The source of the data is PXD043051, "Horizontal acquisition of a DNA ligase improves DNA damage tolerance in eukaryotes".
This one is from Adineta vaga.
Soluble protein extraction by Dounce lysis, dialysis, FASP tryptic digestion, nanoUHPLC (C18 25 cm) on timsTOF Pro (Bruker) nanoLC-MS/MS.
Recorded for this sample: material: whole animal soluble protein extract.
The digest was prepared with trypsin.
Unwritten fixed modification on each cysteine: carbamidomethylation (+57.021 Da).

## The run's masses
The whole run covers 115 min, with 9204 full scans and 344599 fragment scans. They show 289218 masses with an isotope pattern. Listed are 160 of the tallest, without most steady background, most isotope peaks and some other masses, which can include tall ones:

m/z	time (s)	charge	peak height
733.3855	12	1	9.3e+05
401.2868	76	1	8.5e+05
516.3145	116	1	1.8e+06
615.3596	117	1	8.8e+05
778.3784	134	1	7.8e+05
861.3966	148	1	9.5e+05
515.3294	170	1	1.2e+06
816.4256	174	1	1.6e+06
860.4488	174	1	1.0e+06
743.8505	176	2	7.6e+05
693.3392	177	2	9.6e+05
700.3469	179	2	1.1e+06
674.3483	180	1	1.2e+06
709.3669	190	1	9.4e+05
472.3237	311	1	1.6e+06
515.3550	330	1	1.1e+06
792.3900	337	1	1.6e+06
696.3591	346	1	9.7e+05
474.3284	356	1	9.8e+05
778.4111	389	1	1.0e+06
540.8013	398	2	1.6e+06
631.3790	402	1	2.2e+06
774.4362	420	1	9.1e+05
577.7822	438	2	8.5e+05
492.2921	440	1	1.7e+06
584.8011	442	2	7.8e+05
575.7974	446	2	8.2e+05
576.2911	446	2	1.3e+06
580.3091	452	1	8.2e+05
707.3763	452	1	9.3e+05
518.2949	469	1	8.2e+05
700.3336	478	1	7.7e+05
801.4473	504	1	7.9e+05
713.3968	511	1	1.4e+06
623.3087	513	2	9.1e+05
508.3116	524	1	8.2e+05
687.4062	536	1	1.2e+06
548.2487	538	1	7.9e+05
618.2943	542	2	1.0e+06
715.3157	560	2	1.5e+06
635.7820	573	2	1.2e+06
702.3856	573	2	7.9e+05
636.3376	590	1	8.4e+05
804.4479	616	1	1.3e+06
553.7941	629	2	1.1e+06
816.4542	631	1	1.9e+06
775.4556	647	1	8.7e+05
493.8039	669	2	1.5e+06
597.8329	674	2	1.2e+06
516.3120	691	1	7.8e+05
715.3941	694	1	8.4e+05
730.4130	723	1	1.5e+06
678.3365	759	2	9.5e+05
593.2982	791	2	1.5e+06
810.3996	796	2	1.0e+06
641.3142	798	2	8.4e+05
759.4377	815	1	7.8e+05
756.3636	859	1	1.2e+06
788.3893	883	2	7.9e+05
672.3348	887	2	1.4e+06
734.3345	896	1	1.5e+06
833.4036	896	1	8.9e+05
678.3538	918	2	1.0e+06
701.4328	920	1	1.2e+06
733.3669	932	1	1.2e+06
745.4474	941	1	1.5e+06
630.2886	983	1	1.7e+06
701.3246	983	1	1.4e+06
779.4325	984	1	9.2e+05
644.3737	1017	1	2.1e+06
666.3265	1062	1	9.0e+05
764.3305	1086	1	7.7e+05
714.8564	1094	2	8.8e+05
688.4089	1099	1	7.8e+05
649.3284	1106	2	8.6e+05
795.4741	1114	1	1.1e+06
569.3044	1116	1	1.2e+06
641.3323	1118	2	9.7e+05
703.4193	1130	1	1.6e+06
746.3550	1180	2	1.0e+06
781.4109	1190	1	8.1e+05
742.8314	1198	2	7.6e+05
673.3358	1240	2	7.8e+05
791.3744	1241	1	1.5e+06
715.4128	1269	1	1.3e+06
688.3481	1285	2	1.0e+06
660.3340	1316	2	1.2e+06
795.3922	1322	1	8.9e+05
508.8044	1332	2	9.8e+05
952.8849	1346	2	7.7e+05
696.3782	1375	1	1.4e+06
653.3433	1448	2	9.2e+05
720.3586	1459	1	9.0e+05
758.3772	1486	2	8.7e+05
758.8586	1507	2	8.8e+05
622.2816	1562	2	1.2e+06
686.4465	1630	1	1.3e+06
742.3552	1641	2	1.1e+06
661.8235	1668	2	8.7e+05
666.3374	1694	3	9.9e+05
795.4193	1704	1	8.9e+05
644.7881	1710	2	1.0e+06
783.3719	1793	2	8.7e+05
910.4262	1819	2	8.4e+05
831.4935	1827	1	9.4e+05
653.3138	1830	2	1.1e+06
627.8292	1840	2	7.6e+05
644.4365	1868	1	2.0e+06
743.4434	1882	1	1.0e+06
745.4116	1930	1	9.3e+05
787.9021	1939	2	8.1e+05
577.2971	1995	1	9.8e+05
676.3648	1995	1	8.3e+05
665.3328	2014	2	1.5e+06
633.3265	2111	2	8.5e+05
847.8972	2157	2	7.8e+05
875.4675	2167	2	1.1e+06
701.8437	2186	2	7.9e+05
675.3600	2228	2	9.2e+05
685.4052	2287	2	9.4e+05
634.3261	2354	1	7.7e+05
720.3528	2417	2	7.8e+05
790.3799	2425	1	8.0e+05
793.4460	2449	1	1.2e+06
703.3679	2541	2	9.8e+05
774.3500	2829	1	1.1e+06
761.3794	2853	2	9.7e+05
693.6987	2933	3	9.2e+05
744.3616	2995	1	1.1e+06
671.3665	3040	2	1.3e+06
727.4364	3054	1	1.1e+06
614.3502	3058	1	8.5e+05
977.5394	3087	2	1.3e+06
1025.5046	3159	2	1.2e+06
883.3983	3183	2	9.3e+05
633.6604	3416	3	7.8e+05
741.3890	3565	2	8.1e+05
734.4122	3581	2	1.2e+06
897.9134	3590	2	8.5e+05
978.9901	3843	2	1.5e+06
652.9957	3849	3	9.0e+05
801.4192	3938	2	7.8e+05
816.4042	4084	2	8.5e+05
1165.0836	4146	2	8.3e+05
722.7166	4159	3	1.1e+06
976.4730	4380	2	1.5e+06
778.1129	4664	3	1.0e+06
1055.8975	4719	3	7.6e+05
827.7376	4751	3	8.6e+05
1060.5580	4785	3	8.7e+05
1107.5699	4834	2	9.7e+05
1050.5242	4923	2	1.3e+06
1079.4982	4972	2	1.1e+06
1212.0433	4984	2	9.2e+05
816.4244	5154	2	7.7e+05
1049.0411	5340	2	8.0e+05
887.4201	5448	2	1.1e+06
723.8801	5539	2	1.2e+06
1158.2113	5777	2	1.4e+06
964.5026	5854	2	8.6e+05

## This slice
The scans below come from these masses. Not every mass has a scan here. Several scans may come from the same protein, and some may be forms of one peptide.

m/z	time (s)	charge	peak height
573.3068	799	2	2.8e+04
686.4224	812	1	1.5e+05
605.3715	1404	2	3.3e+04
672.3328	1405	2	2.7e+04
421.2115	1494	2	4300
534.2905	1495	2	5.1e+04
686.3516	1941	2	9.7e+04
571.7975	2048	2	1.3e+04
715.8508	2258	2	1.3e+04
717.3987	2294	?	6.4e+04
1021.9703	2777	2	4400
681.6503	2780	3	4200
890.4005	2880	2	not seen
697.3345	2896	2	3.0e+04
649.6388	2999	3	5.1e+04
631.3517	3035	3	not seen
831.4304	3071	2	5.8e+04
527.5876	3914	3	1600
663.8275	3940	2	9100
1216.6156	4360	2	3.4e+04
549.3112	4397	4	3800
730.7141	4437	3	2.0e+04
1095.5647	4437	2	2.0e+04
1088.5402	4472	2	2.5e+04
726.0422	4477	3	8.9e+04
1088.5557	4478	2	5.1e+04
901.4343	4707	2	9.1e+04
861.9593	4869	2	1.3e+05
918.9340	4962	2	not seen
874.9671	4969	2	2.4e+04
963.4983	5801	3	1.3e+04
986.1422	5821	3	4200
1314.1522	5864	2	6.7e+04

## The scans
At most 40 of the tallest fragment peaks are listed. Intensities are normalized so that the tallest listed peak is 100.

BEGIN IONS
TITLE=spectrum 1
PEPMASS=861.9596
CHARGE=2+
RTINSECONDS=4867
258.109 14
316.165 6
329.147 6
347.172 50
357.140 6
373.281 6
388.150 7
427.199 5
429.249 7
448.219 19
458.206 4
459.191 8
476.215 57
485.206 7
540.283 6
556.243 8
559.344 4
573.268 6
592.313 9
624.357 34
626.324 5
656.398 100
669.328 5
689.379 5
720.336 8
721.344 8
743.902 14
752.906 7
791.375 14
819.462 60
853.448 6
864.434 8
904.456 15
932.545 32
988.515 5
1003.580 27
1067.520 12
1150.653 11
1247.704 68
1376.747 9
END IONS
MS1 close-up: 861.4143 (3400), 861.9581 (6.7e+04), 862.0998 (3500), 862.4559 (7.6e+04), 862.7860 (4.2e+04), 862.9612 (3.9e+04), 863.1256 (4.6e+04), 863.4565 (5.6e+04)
Putative IDs:
1. FAQEPFALYPGEILK - 0.99
Source protein: a variant or close relative of Major vault protein (EDS130_LOCUS38764, A0A815NKE6, Adineta ricciae)
Fragment ions: internal-QE = 258.109, internal-PFA = 316.165, internal-AQE = 329.147, b3 = 347.172, y3 = 373.281, internal-PFAL = 429.249, a4 = 448.219, b4-H2O = 458.206, b4-NH3 = 459.191, b4 = 476.215, b5-NH3 = 556.243, y5 = 559.344, b5 = 573.268, internal-PFALY = 592.313, y11^2+ = 624.357, y6 = 656.398, b6 = 720.336, y13-H2O^2+ = 743.902, y13^2+ = 752.906, b7 = 791.375, y7 = 819.462, precursor-NH3^2+ = 853.448, b8 = 904.456, y8 = 932.545, y9 = 1003.580, b9 = 1067.520, y10 = 1150.653, y11 = 1247.704, y12 = 1376.747

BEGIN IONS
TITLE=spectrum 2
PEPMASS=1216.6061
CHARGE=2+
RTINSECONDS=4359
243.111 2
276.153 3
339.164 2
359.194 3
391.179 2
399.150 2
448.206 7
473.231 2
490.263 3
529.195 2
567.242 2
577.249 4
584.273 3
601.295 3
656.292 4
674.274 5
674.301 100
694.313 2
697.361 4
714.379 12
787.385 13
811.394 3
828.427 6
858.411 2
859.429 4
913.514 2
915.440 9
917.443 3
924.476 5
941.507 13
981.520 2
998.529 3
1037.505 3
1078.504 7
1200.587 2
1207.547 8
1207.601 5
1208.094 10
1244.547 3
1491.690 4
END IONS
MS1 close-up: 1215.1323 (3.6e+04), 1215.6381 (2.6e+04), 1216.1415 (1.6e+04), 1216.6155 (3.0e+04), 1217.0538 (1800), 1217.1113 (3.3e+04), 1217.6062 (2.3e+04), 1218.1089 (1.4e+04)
Putative IDs:
1. TSGINQINLGNIEYGAIPEGDEK - 0.99
Source protein: Uncharacterized protein (BJG266_LOCUS34957, A0A815HDY3, Adineta steineri)
Fragment ions: internal-NQ = 243.111, y2 = 276.153, b4 = 359.194, y3 = 391.179, internal-PEGD = 399.150, y4 = 448.206, b5 = 473.231, y5 = 577.249, b6-NH3 = 584.273, b6 = 601.295, y6-H2O = 656.292, y6 = 674.301, b7-NH3 = 697.361, b7 = 714.379, y7 = 787.385, b8-NH3 = 811.394, b8 = 828.427, y8 = 858.411, a9 = 913.514, y9 = 915.440, b9-NH3 = 924.476, b9 = 941.507, b10 = 998.529, y19^2+ = 1037.505, y10 = 1078.504, y11 = 1207.547, precursor-H2O^2+ = 1207.601, precursor-NH3^2+ = 1208.094, y14 = 1491.690

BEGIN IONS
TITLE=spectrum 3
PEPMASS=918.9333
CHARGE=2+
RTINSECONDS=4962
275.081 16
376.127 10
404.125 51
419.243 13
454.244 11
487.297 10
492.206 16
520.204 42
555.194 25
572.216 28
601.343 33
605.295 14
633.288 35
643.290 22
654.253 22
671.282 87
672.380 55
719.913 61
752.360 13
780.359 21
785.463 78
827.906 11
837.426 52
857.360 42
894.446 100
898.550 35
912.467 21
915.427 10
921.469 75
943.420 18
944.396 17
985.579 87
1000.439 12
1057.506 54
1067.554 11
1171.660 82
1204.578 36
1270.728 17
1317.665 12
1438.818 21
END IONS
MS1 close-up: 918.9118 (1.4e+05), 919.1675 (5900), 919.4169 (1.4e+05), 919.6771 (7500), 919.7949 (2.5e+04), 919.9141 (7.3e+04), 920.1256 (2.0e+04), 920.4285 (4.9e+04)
Putative IDs:
1. AGDEFLFCGPGTYFPR selected as M+3 - 0.85
Source protein: a variant or close relative of Major vault protein (EDS130_LOCUS38764, A0A815NKE6, Adineta ricciae)
Fragment ions: y3 = 419.243, a5 = 492.206, b5 = 520.204, a6 = 605.295, b6 = 633.288, a7 = 752.360, b7 = 780.359, y7 = 837.426, y8 = 894.446

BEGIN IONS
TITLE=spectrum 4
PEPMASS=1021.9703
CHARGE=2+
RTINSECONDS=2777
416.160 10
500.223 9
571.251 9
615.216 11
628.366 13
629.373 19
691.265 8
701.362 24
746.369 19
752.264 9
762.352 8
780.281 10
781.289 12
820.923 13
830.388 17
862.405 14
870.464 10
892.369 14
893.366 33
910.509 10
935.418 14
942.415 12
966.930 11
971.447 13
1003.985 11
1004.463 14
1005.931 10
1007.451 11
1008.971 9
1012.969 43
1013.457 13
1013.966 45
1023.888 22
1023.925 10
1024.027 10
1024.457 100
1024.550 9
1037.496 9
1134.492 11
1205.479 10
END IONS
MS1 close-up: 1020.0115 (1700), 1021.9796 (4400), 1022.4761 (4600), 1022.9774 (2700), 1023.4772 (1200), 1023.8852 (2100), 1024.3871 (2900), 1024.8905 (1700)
Putative IDs:
1. MSTYCHILQYNENEIK - 0.90
Source protein: NADH dehydrogenase [ubiquinone] 1 alpha subcomplex subunit 10, mitochondrial (EDS130_LOCUS38943, A0A814NN31, Adineta ricciae)
Fragment ions: y6 = 746.369, b6 = 780.281, y13^2+ = 862.405, b14^2+ = 892.369, b7 = 893.366, precursor-H2O^2+ = 1012.969, precursor-NH3^2+ = 1013.457, y8 = 1037.496, b9 = 1134.492

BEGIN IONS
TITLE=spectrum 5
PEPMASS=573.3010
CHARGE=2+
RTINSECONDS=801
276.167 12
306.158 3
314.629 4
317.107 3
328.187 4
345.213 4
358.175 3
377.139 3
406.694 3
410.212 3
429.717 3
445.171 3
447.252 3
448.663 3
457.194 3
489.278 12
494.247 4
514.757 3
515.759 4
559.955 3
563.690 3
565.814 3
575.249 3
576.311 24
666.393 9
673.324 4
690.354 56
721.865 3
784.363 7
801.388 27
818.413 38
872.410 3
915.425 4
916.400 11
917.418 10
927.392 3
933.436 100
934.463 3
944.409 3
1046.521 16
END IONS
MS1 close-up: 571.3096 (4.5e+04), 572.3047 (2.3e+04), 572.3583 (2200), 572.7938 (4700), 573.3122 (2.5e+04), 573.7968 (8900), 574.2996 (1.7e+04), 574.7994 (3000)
Putative IDs:
1. VLDQNSNVTR - 0.99
Source protein: a variant or close relative of Major vault protein (EDS130_LOCUS38764, A0A815NKE6, Adineta ricciae)
Fragment ions: y2 = 276.167, b3 = 328.187, internal-DQNS = 445.171, y4 = 489.278, y9-H2O^2+ = 514.757, y5 = 576.311, y6-NH3 = 673.324, y6 = 690.354, y7-NH3 = 801.388, y7 = 818.413, y8-H2O = 915.425, y8 = 933.436, y9 = 1046.521

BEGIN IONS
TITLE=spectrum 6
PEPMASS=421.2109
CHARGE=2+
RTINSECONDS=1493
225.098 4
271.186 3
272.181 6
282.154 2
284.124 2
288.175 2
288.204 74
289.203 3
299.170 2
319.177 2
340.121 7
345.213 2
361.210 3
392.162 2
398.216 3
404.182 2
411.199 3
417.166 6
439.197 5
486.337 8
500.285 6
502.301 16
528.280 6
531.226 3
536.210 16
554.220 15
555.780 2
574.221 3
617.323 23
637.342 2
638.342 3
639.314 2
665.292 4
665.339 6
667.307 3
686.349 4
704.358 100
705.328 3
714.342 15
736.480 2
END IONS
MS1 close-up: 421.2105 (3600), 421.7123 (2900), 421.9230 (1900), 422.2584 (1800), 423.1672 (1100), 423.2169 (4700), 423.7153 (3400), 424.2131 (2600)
Putative IDs:
1. HSDVDIR - 0.99
Source protein: Major vault protein (EDS130_LOCUS38764, A0A815NKE6, Adineta ricciae)
Fragment ions: b2 = 225.098, y2 = 288.204, b3 = 340.121, a4 = 411.199, b4 = 439.197, y4 = 502.301, b5-H2O = 536.210, b5 = 554.220, y5 = 617.323, a6 = 639.314, b6 = 667.307, y6-H2O = 686.349, y6 = 704.358

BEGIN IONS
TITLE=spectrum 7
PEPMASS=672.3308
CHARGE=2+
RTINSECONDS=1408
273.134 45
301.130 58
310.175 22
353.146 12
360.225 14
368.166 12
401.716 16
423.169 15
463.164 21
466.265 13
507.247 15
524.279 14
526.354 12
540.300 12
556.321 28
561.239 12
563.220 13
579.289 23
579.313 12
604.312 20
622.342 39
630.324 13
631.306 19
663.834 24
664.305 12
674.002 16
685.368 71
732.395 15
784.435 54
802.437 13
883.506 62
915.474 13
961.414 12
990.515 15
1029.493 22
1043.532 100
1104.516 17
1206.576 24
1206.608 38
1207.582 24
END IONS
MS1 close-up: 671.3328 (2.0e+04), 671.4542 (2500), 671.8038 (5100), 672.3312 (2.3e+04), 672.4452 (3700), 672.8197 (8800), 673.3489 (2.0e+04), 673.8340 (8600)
Putative IDs:
1. HYCVVENPAVR - 0.99
Source protein: a variant or close relative of Major vault protein (EDS130_LOCUS38764, A0A815NKE6, Adineta ricciae)
Fragment ions: a2 = 273.134, b2 = 301.130, internal-YCV = 423.169, y5 = 556.321, y6 = 685.368, y7 = 784.435, y8 = 883.506, y9 = 1043.532, y10 = 1206.608

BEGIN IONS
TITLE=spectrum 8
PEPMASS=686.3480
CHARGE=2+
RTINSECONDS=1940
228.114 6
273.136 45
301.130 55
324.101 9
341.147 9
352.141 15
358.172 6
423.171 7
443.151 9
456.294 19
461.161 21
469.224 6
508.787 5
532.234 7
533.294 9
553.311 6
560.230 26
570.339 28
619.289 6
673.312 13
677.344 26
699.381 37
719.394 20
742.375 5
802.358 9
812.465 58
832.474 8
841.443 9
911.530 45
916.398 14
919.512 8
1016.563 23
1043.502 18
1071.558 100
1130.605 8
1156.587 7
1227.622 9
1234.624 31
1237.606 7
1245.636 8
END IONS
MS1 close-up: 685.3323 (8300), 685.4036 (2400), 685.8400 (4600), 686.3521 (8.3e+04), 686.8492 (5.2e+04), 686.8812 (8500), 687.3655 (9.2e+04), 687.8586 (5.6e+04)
Putative IDs: unknown

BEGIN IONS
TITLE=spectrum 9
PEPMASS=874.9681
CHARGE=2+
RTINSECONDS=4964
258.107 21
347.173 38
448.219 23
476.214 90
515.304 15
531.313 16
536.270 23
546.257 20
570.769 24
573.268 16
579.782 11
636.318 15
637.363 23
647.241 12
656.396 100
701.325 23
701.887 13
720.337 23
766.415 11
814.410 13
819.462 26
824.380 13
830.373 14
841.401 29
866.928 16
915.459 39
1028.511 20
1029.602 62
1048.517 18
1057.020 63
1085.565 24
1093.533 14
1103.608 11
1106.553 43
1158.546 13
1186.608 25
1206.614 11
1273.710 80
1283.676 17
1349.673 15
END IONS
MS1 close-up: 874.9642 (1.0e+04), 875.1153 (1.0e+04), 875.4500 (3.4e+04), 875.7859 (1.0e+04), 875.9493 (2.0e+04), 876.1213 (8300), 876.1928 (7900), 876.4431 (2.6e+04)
Putative IDs:
1. FAQEPFPLYPGEILK - 0.90
Source protein: a variant or close relative of Major vault protein (EDS130_LOCUS38764, A0A815NKE6, Adineta ricciae)
Fragment ions: internal-QE = 258.107, b3 = 347.173, a4 = 448.219, b4 = 476.214, y9^2+ = 515.304, b5 = 573.268, y11^2+ = 637.363, y6 = 656.396, y12^2+ = 701.887, b6 = 720.337, y7 = 819.462, y9 = 1029.602, b9 = 1093.533, y11 = 1273.710
Probable second peptide in the scan: EASIYTGITLSEYFR, charge 2, m/z 875.44; its peaks: y5 = 701.325, y6 = 814.410, y7 = 915.459, y9 = 1085.565, y10 = 1186.608, y11 = 1349.673

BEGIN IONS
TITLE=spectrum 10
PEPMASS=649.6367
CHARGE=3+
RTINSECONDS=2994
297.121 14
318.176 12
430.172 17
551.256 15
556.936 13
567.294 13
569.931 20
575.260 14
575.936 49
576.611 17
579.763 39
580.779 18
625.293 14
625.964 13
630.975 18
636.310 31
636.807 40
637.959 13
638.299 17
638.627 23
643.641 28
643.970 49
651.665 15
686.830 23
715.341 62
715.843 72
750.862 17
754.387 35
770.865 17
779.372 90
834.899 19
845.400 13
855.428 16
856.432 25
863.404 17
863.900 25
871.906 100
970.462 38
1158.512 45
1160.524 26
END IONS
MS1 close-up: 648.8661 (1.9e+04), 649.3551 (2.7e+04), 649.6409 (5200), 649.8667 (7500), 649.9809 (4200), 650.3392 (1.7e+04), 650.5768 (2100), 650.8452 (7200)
Putative IDs: unknown

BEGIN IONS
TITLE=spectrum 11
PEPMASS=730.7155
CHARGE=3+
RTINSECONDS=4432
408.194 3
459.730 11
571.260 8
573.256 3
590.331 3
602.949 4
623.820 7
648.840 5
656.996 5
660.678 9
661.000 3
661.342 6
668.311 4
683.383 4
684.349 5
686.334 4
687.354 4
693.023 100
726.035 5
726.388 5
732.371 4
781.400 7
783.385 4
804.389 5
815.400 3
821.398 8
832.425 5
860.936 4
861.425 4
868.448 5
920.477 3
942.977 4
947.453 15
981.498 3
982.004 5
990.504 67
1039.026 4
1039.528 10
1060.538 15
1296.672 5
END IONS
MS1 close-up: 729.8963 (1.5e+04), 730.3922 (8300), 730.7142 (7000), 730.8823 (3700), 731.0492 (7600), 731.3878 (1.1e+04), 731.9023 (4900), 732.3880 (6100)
Putative IDs:
1. IPPFYYLHVLDQNTNVTR - 0.50
2. IPPFYYIHVLDQNTNVTR - 0.50
I/L variants: identical fragment masses.
Source protein: Major vault protein (EDS130_LOCUS38764, A0A815NKE6, Adineta ricciae)
Fragment ions (first sequence): internal-PFY = 408.194, internal-PFYY = 571.260, y5 = 590.331, y11^2+ = 648.840, internal-PPFYY = 668.311, y6-NH3 = 687.354, y17^3+ = 693.023, b6 = 781.400, y7-NH3 = 815.400, internal-PFYYLH = 821.398, y7 = 832.425, y14^2+ = 868.448, y8 = 947.453, y16-H2O^2+ = 981.498, y16-NH3^2+ = 982.004, y16^2+ = 990.504, y17^2+ = 1039.026, y9 = 1060.538, y11 = 1296.672

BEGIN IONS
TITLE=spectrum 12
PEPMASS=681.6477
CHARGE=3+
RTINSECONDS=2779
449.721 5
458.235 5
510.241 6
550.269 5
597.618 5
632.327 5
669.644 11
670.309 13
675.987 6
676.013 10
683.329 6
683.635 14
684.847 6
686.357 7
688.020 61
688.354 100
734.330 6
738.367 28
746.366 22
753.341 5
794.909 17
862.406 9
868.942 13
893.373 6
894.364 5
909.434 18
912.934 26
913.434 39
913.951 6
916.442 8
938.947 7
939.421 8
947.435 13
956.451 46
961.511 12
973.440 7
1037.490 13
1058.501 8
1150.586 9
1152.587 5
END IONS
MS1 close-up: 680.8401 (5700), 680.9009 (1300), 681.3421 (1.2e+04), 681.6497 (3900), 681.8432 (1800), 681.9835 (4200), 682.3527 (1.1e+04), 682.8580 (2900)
Same neutral mass as scan 4, at another charge and at about the same time. The peaks in common include that scan's b7, y6, y8 and y13^2+.
Putative IDs:
1. MSTYCHILQYNENEIK - 0.99
Source protein: NADH dehydrogenase [ubiquinone] 1 alpha subcomplex subunit 10, mitochondrial (EDS130_LOCUS38943, A0A814NN31, Adineta ricciae)
Fragment ions: y8-H2O^2+ = 510.241, y5 = 632.327, y6 = 746.366, y13^2+ = 862.406, b7 = 893.373, y7 = 909.434, y14^2+ = 912.934, y14^2+ iso1 = 913.434, y15-H2O^2+ = 947.435, y15^2+ = 956.451, y8 = 1037.490, y9 = 1150.586

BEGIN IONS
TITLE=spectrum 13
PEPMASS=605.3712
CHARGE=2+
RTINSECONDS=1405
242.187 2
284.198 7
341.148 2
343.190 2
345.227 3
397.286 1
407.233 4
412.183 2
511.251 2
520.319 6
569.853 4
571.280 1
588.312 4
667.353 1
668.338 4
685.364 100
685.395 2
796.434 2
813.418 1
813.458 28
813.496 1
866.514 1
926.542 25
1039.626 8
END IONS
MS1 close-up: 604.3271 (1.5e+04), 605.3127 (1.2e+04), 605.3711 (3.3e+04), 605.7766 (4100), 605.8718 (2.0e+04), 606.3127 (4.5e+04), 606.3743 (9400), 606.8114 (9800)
Putative IDs:
1. AVILKPNEAVR - 0.99
Source protein: a variant or close relative of Major vault protein (EDS130_LOCUS38764, A0A815NKE6, Adineta ricciae)
Fragment ions: internal-LK = 242.187, b3 = 284.198, internal-PNE = 341.148, y6^2+ = 343.190, y3 = 345.227, b4 = 397.286, y7^2+ = 407.233, internal-PNEA = 412.183, internal-PNEAV = 511.251, y9^2+ = 520.319, y10^2+ = 569.853, y5-NH3 = 571.280, y5 = 588.312, y6-H2O = 667.353, y6-NH3 = 668.338, y6 = 685.364, y7-NH3 = 796.434, y7 = 813.458, y8 = 926.542, y9 = 1039.626

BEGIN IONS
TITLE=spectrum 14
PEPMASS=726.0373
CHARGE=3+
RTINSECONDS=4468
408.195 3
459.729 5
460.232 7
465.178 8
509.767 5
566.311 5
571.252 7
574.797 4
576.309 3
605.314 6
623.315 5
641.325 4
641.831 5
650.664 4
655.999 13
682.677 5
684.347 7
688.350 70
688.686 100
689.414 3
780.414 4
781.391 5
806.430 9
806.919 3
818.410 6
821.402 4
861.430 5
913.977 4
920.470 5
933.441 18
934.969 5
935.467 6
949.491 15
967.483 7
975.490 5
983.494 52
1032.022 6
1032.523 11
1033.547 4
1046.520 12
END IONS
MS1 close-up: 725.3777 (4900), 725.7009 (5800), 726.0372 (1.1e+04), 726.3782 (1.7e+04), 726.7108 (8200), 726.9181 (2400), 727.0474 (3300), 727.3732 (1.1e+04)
Relative to scan 5, the neutral mass is about 1030.50 Da heavier. Shared peaks include scan 5's y5, y7, y8 and y9.
Putative IDs:
1. IPPFYYLHVLDQNSNVTR - 0.90
Source protein: a variant or close relative of Major vault protein (EDS130_LOCUS38764, A0A815NKE6, Adineta ricciae)
Fragment ions: internal-PFYY = 571.252, y5 = 576.309, y11^2+ = 641.831, y16^3+ = 655.999, y17^3+ = 688.350, y17^3+ iso1 = 688.686, b6 = 781.391, y7 = 818.410, internal-PFYYLH = 821.402, y14^2+ = 861.430, y8 = 933.441, y15^2+ = 934.969, y15^2+ iso1 = 935.467, y16^2+ = 983.494, y17^2+ = 1032.022, y17^2+ iso1 = 1032.523, y9 = 1046.520

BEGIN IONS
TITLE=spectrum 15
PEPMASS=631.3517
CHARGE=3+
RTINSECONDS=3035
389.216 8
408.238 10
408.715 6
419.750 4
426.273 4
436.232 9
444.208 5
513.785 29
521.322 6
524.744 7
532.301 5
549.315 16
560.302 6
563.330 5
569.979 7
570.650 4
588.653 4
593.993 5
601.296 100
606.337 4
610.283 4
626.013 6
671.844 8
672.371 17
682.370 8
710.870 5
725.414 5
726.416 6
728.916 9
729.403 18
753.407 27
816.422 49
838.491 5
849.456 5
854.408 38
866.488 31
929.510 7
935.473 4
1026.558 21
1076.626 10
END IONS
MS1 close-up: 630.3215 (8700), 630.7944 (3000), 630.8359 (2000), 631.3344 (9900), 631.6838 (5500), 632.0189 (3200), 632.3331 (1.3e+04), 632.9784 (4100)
Putative IDs:
1. LANHIGFLPISKPDVDR - 0.99
Source protein: NADH dehydrogenase [ubiquinone] 1 alpha subcomplex subunit 10, mitochondrial (EDS130_LOCUS38943, A0A814NN31, Adineta ricciae)
Fragment ions: y3 = 389.216, a4 = 408.238, y7^2+ = 408.715, internal-PISK = 426.273, b4 = 436.232, y9^2+ = 513.785, a5 = 521.322, b5 = 549.315, y15^3+ = 569.979, y5 = 601.296, b6 = 606.337, y12^2+ = 672.371, a7 = 725.414, y13^2+ = 728.916, b7 = 753.407, y7 = 816.422, a8 = 838.491, b8-NH3 = 849.456, b8 = 866.488, y8 = 929.510, y9 = 1026.558, b10 = 1076.626

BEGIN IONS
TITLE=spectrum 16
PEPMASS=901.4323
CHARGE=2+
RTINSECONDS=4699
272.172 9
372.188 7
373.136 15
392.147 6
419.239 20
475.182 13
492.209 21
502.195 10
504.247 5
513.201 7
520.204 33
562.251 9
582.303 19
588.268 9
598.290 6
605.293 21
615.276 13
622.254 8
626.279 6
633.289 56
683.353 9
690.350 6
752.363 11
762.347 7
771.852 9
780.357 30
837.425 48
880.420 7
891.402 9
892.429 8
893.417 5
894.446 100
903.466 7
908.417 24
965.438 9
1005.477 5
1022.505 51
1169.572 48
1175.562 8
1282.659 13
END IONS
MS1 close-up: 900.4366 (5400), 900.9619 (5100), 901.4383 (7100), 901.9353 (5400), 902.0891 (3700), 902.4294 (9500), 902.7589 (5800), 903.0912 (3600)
Putative IDs:
1. AGDEFLFQGPGTYFPR - 0.99
Source protein: a variant or close relative of Major vault protein (EDS130_LOCUS38764, A0A815NKE6, Adineta ricciae)
Fragment ions: y2 = 272.172, b4 = 373.136, internal-DEF = 392.147, y3 = 419.239, a5 = 492.209, b5-H2O = 502.195, b5 = 520.204, y4 = 582.303, a6 = 605.293, b6-H2O = 615.276, b6 = 633.289, y5 = 683.353, a7 = 752.363, b7-H2O = 762.347, b7 = 780.357, y7 = 837.425, a8 = 880.420, precursor-H2O^2+ = 892.429, y8 = 894.446, b8 = 908.417, b9 = 965.438, y9-NH3 = 1005.477, y9 = 1022.505, y10 = 1169.572, y11 = 1282.659
Probable second peptide in the scan: FYSDIGDAELWIDEK, charge 2, m/z 900.93; its peaks: b4 = 513.201, b5 = 626.279, y5 = 690.350, y10 = 1175.562

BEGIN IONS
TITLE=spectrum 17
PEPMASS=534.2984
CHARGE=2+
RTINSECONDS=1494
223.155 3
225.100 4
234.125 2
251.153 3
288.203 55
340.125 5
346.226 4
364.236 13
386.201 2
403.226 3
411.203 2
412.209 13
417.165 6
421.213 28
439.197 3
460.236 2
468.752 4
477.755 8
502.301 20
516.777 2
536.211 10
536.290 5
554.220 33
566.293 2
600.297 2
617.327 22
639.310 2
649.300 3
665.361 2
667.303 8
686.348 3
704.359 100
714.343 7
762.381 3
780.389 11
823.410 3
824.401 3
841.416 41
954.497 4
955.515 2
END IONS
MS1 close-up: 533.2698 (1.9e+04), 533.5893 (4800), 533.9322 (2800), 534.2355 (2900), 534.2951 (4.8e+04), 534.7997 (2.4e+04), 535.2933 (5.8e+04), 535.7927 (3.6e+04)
Against scan 6, this peptide measures about 226.18 Da heavier. The two peak together, so the shorter may have broken off the longer in the ion source. Recurring here: that scan's y2, y4, y5 and y6. Moved by the same mass: that scan's b3 to 566.293 (b5 here), b4 to 665.361 (b6 here), b5 to 780.389 (b7 here).
Putative IDs:
1. LLHSDVDIR - 0.99
Source protein: Major vault protein (EDS130_LOCUS38764, A0A815NKE6, Adineta ricciae)
Fragment ions: internal-LH-CO = 223.155, internal-HS = 225.100, internal-LH = 251.153, y2 = 288.203, internal-HSD = 340.125, b3-H2O = 346.226, b3 = 364.236, y3-NH3 = 386.201, y3 = 403.226, y7-H2O^2+ = 412.209, internal-SDVD = 417.165, y7^2+ = 421.213, y8-H2O^2+ = 468.752, y8^2+ = 477.755, y4 = 502.301, b5 = 566.293, y5-NH3 = 600.297, y5 = 617.327, b6 = 665.361, y6-H2O = 686.348, y6 = 704.359, b7-H2O = 762.381, b7 = 780.389, y7-H2O = 823.410, y7-NH3 = 824.401, y7 = 841.416, y8 = 954.497

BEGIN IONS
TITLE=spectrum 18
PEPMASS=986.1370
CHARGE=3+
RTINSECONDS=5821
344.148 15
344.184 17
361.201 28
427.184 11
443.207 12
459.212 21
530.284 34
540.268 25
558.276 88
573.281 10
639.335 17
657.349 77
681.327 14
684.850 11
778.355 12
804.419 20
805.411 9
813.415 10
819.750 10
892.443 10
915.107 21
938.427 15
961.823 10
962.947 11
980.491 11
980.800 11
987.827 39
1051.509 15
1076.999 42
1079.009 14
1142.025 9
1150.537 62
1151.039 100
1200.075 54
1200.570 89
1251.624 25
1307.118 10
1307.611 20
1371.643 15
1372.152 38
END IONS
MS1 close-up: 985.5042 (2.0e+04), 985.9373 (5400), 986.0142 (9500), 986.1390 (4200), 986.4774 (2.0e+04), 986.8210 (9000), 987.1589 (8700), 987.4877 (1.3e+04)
Putative IDs:
1. TLEDVVFDIEQLNFDDTNKFPDWR - 0.90
Source protein: a variant or close relative of NADH dehydrogenase [ubiquinone] 1 alpha subcomplex subunit 10, mitochondrial (EDS130_LOCUS38943, A0A814NN31, Adineta ricciae)
Fragment ions: internal-EDV = 344.148, b3 = 344.184, y2 = 361.201, b4 = 459.212, a5 = 530.284, b5-H2O = 540.268, b5 = 558.276, y4 = 573.281, b6-H2O = 639.335, b6 = 657.349, b7 = 804.419, y15^2+ = 962.947, y17^2+ = 1076.999, y18-NH3^2+ = 1142.025, y18^2+ = 1150.537, y18^2+ iso1 = 1151.039, y19^2+ = 1200.075, y19^2+ iso1 = 1200.570, y21^2+ = 1307.118, y21^2+ iso1 = 1307.611, y22^2+ = 1371.643, y22^2+ iso1 = 1372.152

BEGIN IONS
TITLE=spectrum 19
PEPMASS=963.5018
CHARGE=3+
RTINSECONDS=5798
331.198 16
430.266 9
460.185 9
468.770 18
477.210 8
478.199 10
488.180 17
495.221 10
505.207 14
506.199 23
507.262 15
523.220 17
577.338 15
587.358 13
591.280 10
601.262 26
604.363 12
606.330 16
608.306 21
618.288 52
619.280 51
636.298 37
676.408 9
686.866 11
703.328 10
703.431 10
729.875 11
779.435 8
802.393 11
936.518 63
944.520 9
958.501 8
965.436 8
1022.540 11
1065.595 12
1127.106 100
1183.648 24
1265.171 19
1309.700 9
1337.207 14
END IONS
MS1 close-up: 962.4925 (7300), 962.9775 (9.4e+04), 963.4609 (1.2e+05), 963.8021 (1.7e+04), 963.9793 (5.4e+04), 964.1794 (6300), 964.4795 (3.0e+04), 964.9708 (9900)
Putative IDs:
1. TNGSYLPLAYEEVVSTVQAYVLTDKK - 0.90
Source protein: a variant or close relative of Major vault protein (EDS130_LOCUS38764, A0A815NKE6, Adineta ricciae)
Fragment ions: a5 = 495.221, b5-H2O = 505.207, b5 = 523.220, y5 = 604.363, a6 = 608.306, b6-H2O = 618.288, b6-NH3 = 619.280, b6 = 636.298, internal-PLAYEE = 703.328, y6 = 703.431, y9 = 1065.595, y20^2+ = 1127.106, y21^2+ = 1183.648, y22^2+ = 1265.171, y24^2+ = 1337.207

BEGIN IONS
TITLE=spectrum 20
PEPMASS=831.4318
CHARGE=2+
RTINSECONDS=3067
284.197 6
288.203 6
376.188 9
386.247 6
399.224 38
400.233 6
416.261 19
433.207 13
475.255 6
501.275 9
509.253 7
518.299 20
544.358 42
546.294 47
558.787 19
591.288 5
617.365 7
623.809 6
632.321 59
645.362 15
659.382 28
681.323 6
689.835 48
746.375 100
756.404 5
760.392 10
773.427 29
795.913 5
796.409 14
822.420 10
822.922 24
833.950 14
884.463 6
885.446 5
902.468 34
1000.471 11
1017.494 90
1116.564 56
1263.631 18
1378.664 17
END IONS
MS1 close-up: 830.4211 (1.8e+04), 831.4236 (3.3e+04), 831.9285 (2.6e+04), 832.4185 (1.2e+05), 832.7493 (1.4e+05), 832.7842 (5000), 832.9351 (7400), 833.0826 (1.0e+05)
Putative IDs:
1. AVLDFVDENDKQIR - 0.99
Source protein: Major vault protein (EDS130_LOCUS38764, A0A815NKE6, Adineta ricciae)
Fragment ions: b3 = 284.197, y2 = 288.203, internal-LDF = 376.188, b4 = 399.224, y3 = 416.261, internal-VLDF = 475.255, y8^2+ = 509.253, a5 = 518.299, y4 = 544.358, b5 = 546.294, y9^2+ = 558.787, a6 = 617.365, b11^2+ = 623.809, y10^2+ = 632.321, b6 = 645.362, y5 = 659.382, y11-NH3^2+ = 681.323, y11^2+ = 689.835, y12^2+ = 746.375, y6-NH3 = 756.404, b7 = 760.392, y6 = 773.427, y13^2+ = 795.913, precursor-H2O^2+ = 822.420, precursor-NH3^2+ = 822.922, y7-H2O = 884.463, y7-NH3 = 885.446, y7 = 902.468, y8-NH3 = 1000.471, y8 = 1017.494, y9 = 1116.564, y10 = 1263.631, y11 = 1378.664

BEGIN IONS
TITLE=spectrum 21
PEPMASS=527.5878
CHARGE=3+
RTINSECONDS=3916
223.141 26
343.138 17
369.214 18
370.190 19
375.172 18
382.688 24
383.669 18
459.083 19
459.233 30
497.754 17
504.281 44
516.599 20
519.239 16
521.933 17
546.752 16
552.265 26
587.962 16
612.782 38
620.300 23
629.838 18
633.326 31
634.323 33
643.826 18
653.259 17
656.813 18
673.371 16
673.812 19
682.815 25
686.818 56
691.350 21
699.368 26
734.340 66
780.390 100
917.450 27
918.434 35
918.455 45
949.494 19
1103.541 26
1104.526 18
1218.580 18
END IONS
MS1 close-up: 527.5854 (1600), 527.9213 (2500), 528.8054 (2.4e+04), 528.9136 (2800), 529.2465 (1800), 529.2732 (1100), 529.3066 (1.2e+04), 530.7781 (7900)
Putative IDs:
1. LSYNWHFEITDR - 0.99
Source protein: a variant or close relative of Major vault protein (EDS130_LOCUS38764, A0A815NKE6, Adineta ricciae)
Fragment ions: y7^2+ = 459.233, y4 = 504.281, y8^2+ = 552.265, y5 = 633.326, y11^2+ = 734.340, y6 = 780.390, y7 = 917.450, y8 = 1103.541

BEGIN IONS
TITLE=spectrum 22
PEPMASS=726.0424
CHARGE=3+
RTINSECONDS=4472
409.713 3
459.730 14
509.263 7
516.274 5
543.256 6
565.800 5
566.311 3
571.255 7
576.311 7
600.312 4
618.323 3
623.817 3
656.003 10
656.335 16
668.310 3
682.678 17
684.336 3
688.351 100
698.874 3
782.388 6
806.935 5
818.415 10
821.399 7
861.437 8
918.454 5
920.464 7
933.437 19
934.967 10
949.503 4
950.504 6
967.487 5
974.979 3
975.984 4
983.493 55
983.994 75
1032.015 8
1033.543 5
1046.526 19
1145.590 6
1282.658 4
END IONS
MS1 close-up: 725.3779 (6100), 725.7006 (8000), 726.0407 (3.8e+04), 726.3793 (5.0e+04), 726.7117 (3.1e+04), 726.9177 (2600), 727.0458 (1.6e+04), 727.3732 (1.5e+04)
Same precursor as scan 14 and at about the same time. Recurring here: that scan's y8, y9, y14^2+, y15^2+, y16^2+, y16^3+, y17^2+ and y17^3+.
Putative IDs:
1. IPPFYYLHVLDQNSNVTR - 0.99
Source protein: a variant or close relative of Major vault protein (EDS130_LOCUS38764, A0A815NKE6, Adineta ricciae)
Fragment ions: y7^2+ = 409.713, b8^2+ = 516.274, b9^2+ = 565.800, internal-PFYY = 571.255, y5 = 576.311, b5-H2O = 600.312, b5 = 618.323, y16^3+ = 656.003, y16^3+ iso1 = 656.335, internal-PPFYY = 668.310, internal-PFYYL = 684.336, y17^3+ = 688.351, y7 = 818.415, internal-PFYYLH = 821.399, y14^2+ = 861.437, y8 = 933.437, y15^2+ = 934.967, y16-NH3^2+ = 974.979, y16^2+ = 983.493, y16^2+ iso1 = 983.994, y17^2+ = 1032.015, y9 = 1046.526, y10 = 1145.590, y11 = 1282.658

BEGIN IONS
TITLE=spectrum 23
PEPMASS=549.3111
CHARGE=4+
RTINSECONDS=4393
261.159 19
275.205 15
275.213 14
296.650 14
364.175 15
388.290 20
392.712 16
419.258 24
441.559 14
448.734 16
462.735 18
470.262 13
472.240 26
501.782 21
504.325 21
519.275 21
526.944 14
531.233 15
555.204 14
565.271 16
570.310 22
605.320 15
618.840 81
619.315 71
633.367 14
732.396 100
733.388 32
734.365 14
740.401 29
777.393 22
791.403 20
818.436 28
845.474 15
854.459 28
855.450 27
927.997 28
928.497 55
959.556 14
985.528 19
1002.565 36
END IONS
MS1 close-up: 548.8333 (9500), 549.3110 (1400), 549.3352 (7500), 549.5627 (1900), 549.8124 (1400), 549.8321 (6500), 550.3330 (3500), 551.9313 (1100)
Putative IDs:
1. LIIFIDKDPHAIWEDLKK - 0.99
Source protein: NADH dehydrogenase [ubiquinone] 1 alpha subcomplex subunit 10, mitochondrial (EDS130_LOCUS38943, A0A814NN31, Adineta ricciae)
Fragment ions: y2 = 275.205, y3 = 388.290, internal-IDKD = 472.240, y8^2+ = 501.782, y9^2+ = 570.310, internal-PHAIW = 605.320, y10^2+ = 618.840, internal-PHAIWE = 734.365, y12^2+ = 740.401, y6 = 818.436, y14^2+ = 854.459, y15^2+ = 927.997, y15^2+ iso1 = 928.497, y8-NH3 = 985.528, y8 = 1002.565

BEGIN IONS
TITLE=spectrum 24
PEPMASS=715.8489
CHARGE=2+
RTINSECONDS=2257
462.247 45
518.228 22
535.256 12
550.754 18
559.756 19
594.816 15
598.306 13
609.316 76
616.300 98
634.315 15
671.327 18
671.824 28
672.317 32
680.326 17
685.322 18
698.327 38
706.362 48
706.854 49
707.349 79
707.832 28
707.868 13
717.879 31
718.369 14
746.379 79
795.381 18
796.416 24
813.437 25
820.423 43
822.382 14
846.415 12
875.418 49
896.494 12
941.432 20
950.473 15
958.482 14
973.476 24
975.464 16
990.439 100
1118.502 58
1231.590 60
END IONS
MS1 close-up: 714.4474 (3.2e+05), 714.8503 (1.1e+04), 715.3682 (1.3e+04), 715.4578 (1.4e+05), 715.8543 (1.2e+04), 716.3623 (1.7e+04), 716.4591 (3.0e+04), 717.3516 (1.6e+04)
Putative IDs:
1. AQLQDEHFWTR - 0.99
Source protein: NADH dehydrogenase [ubiquinone] 1 alpha subcomplex subunit 10, mitochondrial (EDS130_LOCUS38943, A0A814NN31, Adineta ricciae)
Fragment ions: y3 = 462.247, y8-H2O^2+ = 550.754, y8^2+ = 559.756, y4 = 609.316, y9^2+ = 616.300, y10-H2O^2+ = 671.327, y10-H2O^2+ iso1 = 671.824, y10^2+ = 680.326, b6 = 685.322, y5 = 746.379, b7 = 822.382, y6 = 875.418, y7 = 990.439, y8 = 1118.502, y9 = 1231.590

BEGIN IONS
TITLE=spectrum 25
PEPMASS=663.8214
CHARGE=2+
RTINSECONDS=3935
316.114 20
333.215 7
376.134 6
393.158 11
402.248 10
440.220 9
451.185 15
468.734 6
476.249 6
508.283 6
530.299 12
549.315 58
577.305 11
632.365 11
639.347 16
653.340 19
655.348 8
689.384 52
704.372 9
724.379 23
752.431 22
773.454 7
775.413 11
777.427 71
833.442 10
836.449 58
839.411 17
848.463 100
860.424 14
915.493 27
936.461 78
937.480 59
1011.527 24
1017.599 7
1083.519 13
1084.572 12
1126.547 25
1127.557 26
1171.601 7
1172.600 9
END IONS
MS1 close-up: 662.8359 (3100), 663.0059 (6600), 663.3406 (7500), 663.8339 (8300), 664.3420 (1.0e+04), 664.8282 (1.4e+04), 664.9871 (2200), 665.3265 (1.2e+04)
Putative IDs:
1. AEDYADLFVQR - 0.99
Source protein: Surfeit locus protein 4 (BJG266_LOCUS10171, A0A813Z798, Adineta steineri)
Fragment ions: b3 = 316.114, y3 = 402.248, y4 = 549.315, y6 = 777.427, y7 = 848.463, y8 = 1011.527, y9 = 1126.547, y9 iso1 = 1127.557

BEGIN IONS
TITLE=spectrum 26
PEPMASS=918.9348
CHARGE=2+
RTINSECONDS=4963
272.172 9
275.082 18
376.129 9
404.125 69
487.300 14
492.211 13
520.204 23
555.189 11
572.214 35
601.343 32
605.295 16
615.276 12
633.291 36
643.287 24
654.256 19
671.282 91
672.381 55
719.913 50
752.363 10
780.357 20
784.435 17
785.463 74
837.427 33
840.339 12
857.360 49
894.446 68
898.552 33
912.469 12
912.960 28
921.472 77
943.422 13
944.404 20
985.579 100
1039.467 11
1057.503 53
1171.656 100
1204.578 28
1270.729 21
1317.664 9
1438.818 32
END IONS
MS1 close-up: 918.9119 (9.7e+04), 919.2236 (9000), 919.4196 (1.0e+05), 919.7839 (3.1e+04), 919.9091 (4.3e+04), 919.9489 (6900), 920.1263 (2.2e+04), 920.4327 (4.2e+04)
Putative IDs:
1. AGDEFLFCGPGTYFPR selected as M+3 - 0.85
Source protein: a variant or close relative of Major vault protein (EDS130_LOCUS38764, A0A815NKE6, Adineta ricciae)
Fragment ions: y2 = 272.172, a5 = 492.211, b5 = 520.204, a6 = 605.295, b6-H2O = 615.276, b6 = 633.291, a7 = 752.363, b7 = 780.357, y7 = 837.427, y8 = 894.446

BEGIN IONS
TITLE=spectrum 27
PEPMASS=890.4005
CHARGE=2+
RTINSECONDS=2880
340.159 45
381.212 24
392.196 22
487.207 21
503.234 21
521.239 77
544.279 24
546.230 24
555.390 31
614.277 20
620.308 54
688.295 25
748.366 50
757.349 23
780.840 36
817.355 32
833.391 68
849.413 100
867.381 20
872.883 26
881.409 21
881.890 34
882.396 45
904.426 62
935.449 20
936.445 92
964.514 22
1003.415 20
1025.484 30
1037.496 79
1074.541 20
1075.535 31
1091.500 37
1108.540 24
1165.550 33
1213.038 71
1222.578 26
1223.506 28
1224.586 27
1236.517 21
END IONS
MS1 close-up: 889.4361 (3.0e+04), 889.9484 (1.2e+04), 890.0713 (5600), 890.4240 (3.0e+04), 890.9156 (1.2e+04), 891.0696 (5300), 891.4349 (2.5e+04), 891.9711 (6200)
Putative IDs:
1. DKGNMCGIASMAYYAK - 0.90
Source protein: Uncharacterized protein (BJG266_LOCUS34957, A0A815HDY3, Adineta steineri)
Fragment ions: y3 = 381.212, y4 = 544.279, b5 = 546.230, b15^2+ = 817.355, y7 = 833.391, precursor-NH3^2+ = 881.890, precursor-NH3^2+ iso1 = 882.396, y8 = 904.426, y10 = 1074.541, b12 = 1236.517
Probable second peptide in the scan: EIDEMNDRLEEAGGATSTQVEMNK, charge 3, m/z 889.73; its peaks: y3 = 392.196, b4 = 487.207, y4 = 521.239, y5 = 620.308, y6 = 748.366, y7 = 849.413, y8 = 936.445, b8 = 1003.415, y9 = 1037.496, y10 = 1108.540, y11 = 1165.550, y12 = 1222.578

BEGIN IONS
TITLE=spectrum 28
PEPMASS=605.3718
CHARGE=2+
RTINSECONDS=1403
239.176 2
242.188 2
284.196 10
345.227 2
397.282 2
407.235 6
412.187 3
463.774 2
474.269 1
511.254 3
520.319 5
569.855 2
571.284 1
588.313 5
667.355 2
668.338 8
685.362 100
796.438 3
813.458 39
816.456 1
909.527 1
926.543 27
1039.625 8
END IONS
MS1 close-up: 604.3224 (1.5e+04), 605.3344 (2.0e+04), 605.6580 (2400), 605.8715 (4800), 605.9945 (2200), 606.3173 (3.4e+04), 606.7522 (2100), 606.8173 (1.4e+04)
The same precursor as scan 13 and at about the same time. Recurring here: that scan's y5, y6, y7, y7^2+, y8, y9, y9^2+ and y10^2+.
Putative IDs:
1. AVILKPNEAVR - 0.99
Source protein: a variant or close relative of Major vault protein (EDS130_LOCUS38764, A0A815NKE6, Adineta ricciae)
Fragment ions: internal-LK = 242.188, b3 = 284.196, y3 = 345.227, b4 = 397.282, y7^2+ = 407.235, internal-PNEA = 412.187, y8^2+ = 463.774, y4 = 474.269, internal-PNEAV = 511.254, y9^2+ = 520.319, y10^2+ = 569.855, y5-NH3 = 571.284, y5 = 588.313, y6-H2O = 667.355, y6-NH3 = 668.338, y6 = 685.362, y7-NH3 = 796.438, y7 = 813.458, y8-NH3 = 909.527, y8 = 926.543, y9 = 1039.625

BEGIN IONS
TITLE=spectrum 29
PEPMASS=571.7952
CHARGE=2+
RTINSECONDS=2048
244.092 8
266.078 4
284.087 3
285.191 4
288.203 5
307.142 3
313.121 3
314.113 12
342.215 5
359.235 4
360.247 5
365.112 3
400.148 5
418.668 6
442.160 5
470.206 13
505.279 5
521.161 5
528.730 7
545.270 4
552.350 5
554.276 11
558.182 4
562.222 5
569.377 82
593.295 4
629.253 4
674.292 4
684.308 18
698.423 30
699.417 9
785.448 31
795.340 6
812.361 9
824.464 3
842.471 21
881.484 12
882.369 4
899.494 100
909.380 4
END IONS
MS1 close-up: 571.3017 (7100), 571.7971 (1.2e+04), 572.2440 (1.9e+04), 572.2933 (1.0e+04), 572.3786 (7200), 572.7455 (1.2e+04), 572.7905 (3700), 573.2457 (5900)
Putative IDs: no reliable match

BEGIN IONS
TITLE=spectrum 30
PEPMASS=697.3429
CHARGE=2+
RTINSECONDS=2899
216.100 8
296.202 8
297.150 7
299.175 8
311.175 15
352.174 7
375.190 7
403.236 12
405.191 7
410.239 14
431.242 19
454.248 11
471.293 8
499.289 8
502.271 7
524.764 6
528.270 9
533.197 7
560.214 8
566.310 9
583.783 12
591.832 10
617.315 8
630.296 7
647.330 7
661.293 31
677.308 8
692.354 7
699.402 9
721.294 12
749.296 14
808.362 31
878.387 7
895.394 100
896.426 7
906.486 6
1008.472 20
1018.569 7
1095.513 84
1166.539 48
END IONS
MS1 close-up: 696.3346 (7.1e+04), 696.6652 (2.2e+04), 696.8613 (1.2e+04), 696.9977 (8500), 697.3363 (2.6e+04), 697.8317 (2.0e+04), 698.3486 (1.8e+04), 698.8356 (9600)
Putative IDs:
1. GAVASISFDDFHK - 0.99
Source protein: a variant or close relative of Major vault protein (EDS130_LOCUS38764, A0A815NKE6, Adineta ricciae)
Fragment ions: b4 = 299.175, y3 = 431.242, a6 = 471.293, b6 = 499.289, y10^2+ = 583.783, y5 = 661.293, y6 = 808.362, y7 = 895.394, y8 = 1008.472, y9 = 1095.513, y10 = 1166.539

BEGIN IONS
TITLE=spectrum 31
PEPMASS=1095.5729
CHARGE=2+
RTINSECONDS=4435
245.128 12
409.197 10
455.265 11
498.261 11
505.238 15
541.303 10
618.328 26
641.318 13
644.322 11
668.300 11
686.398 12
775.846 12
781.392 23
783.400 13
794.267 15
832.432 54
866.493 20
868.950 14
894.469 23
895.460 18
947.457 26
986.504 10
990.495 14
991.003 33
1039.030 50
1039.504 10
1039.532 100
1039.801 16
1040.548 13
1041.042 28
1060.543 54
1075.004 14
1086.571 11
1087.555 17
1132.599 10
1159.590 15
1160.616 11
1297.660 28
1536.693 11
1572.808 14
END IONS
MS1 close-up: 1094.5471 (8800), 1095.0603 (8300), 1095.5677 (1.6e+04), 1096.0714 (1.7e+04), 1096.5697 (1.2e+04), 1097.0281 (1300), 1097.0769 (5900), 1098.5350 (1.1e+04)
Putative IDs:
1. IPPFYYLHVLDQNTNVTR - 0.50
2. IPPFYYIHVLDQNTNVTR - 0.50
I/L variants: identical fragment masses.
Source protein: Major vault protein (EDS130_LOCUS38764, A0A815NKE6, Adineta ricciae)
Fragment ions (first sequence): b4 = 455.265, b5 = 618.328, b6 = 781.392, y7 = 832.432, b7 = 894.469, y8 = 947.457, y16^2+ = 990.495, y17^2+ = 1039.030, y17^2+ iso1 = 1039.532, y9 = 1060.543, precursor-H2O^2+ = 1086.571, y10 = 1159.590, y13 = 1572.808

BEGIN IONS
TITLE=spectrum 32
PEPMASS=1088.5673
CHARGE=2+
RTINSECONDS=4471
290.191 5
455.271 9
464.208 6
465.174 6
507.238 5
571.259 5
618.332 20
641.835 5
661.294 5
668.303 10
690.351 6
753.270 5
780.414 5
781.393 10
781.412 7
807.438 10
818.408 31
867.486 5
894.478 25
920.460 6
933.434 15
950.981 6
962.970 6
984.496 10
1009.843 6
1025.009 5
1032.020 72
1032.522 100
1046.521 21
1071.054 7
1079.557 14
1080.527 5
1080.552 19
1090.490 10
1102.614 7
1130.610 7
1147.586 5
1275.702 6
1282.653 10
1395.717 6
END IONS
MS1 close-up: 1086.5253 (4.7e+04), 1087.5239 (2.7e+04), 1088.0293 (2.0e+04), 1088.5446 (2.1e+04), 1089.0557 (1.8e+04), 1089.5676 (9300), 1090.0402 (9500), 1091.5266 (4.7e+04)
Same neutral mass as scan 22, at another charge and at about the same time. Recurring here: scan 22's b5, y7, y8, y9, y11 and y17^2+.
Putative IDs:
1. IPPFYYLHVLDQNSNVTR - 0.99
Source protein: a variant or close relative of Major vault protein (EDS130_LOCUS38764, A0A815NKE6, Adineta ricciae)
Fragment ions: b3-H2O = 290.191, b4 = 455.271, internal-PFYY = 571.259, b5 = 618.332, y11^2+ = 641.835, y6 = 690.351, b6 = 781.393, y7 = 818.408, b7 = 894.478, y8 = 933.434, b16^2+ = 950.981, y17^2+ = 1032.020, y17^2+ iso1 = 1032.522, y9 = 1046.521, precursor-H2O^2+ = 1079.557, a9 = 1102.614, b9 = 1130.610, y11 = 1282.653, y12 = 1395.717

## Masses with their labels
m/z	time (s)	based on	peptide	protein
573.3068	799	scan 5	VLDQNSNVTR	a variant or close relative of Major vault protein (A0A815NKE6)
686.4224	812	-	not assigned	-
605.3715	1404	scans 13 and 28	AVILKPNEAVR	a variant or close relative of Major vault protein (A0A815NKE6)
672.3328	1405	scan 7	HYCVVENPAVR	a variant or close relative of Major vault protein (A0A815NKE6)
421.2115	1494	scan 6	HSDVDIR	Major vault protein (A0A815NKE6)
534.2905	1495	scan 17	LLHSDVDIR	Major vault protein (A0A815NKE6)
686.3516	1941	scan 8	not assigned	-
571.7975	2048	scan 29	not assigned	-
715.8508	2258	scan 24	AQLQDEHFWTR	NADH dehydrogenase [ubiquinone] 1 alpha subcomplex subunit 10, mitochondrial (A0A814NN31)
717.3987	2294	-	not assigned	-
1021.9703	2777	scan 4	MSTYCHILQYNENEIK	NADH dehydrogenase [ubiquinone] 1 alpha subcomplex subunit 10, mitochondrial (A0A814NN31)
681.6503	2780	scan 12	MSTYCHILQYNENEIK	NADH dehydrogenase [ubiquinone] 1 alpha subcomplex subunit 10, mitochondrial (A0A814NN31)
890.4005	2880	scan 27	DKGNMCGIASMAYYAK	Uncharacterized protein (A0A815HDY3)
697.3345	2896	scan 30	GAVASISFDDFHK	a variant or close relative of Major vault protein (A0A815NKE6)
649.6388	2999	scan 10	not assigned	-
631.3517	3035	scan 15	LANHIGFLPISKPDVDR	NADH dehydrogenase [ubiquinone] 1 alpha subcomplex subunit 10, mitochondrial (A0A814NN31)
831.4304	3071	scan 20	AVLDFVDENDKQIR	Major vault protein (A0A815NKE6)
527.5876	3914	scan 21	LSYNWHFEITDR	a variant or close relative of Major vault protein (A0A815NKE6)
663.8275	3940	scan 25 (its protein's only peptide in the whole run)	AEDYADLFVQR	Surfeit locus protein 4 (A0A813Z798) (rests on one peptide)
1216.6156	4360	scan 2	TSGINQINLGNIEYGAIPEGDEK	Uncharacterized protein (A0A815HDY3)
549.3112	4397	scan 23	LIIFIDKDPHAIWEDLKK	NADH dehydrogenase [ubiquinone] 1 alpha subcomplex subunit 10, mitochondrial (A0A814NN31)
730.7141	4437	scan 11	IPPFYYLHVLDQNTNVTR (I or L uncertain)	Major vault protein (A0A815NKE6)
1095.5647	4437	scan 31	IPPFYYLHVLDQNTNVTR (I or L uncertain)	Major vault protein (A0A815NKE6)
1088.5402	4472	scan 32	IPPFYYLHVLDQNSNVTR	a variant or close relative of Major vault protein (A0A815NKE6)
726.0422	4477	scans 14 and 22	IPPFYYLHVLDQNSNVTR	a variant or close relative of Major vault protein (A0A815NKE6)
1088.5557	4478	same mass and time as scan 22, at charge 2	IPPFYYLHVLDQNSNVTR	a variant or close relative of Major vault protein (A0A815NKE6)
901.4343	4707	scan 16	AGDEFLFQGPGTYFPR	a variant or close relative of Major vault protein (A0A815NKE6)
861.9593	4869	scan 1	FAQEPFALYPGEILK	a variant or close relative of Major vault protein (A0A815NKE6)
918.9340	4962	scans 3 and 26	AGDEFLFCGPGTYFPR selected as M+3	a variant or close relative of Major vault protein (A0A815NKE6)
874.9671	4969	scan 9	FAQEPFPLYPGEILK	a variant or close relative of Major vault protein (A0A815NKE6)
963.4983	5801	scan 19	TNGSYLPLAYEEVVSTVQAYVLTDKK	a variant or close relative of Major vault protein (A0A815NKE6)
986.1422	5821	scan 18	TLEDVVFDIEQLNFDDTNKFPDWR	a variant or close relative of NADH dehydrogenase [ubiquinone] 1 alpha subcomplex subunit 10, mitochondrial (A0A814NN31)
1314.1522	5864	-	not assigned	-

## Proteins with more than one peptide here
- Scans 1, 3, 5, 6, 7, 9, 11, 13, 14, 16, 17, 19, 20, 21, 22, 26, 28, 30, 31 and 32: 15 peptides of Major vault protein (EDS130_LOCUS38764, A0A815NKE6, Adineta ricciae) or of its close relatives.
- Scans 2 and 27: 2 peptides of Uncharacterized protein (BJG266_LOCUS34957, A0A815HDY3, Adineta steineri). These scans cover residues 312-334 and 418-433 of its 435 residues.
- Scans 4, 12, 15, 18, 23 and 24: 5 peptides of NADH dehydrogenase [ubiquinone] 1 alpha subcomplex subunit 10, mitochondrial (EDS130_LOCUS38943, A0A814NN31, Adineta ricciae) or of its close relatives.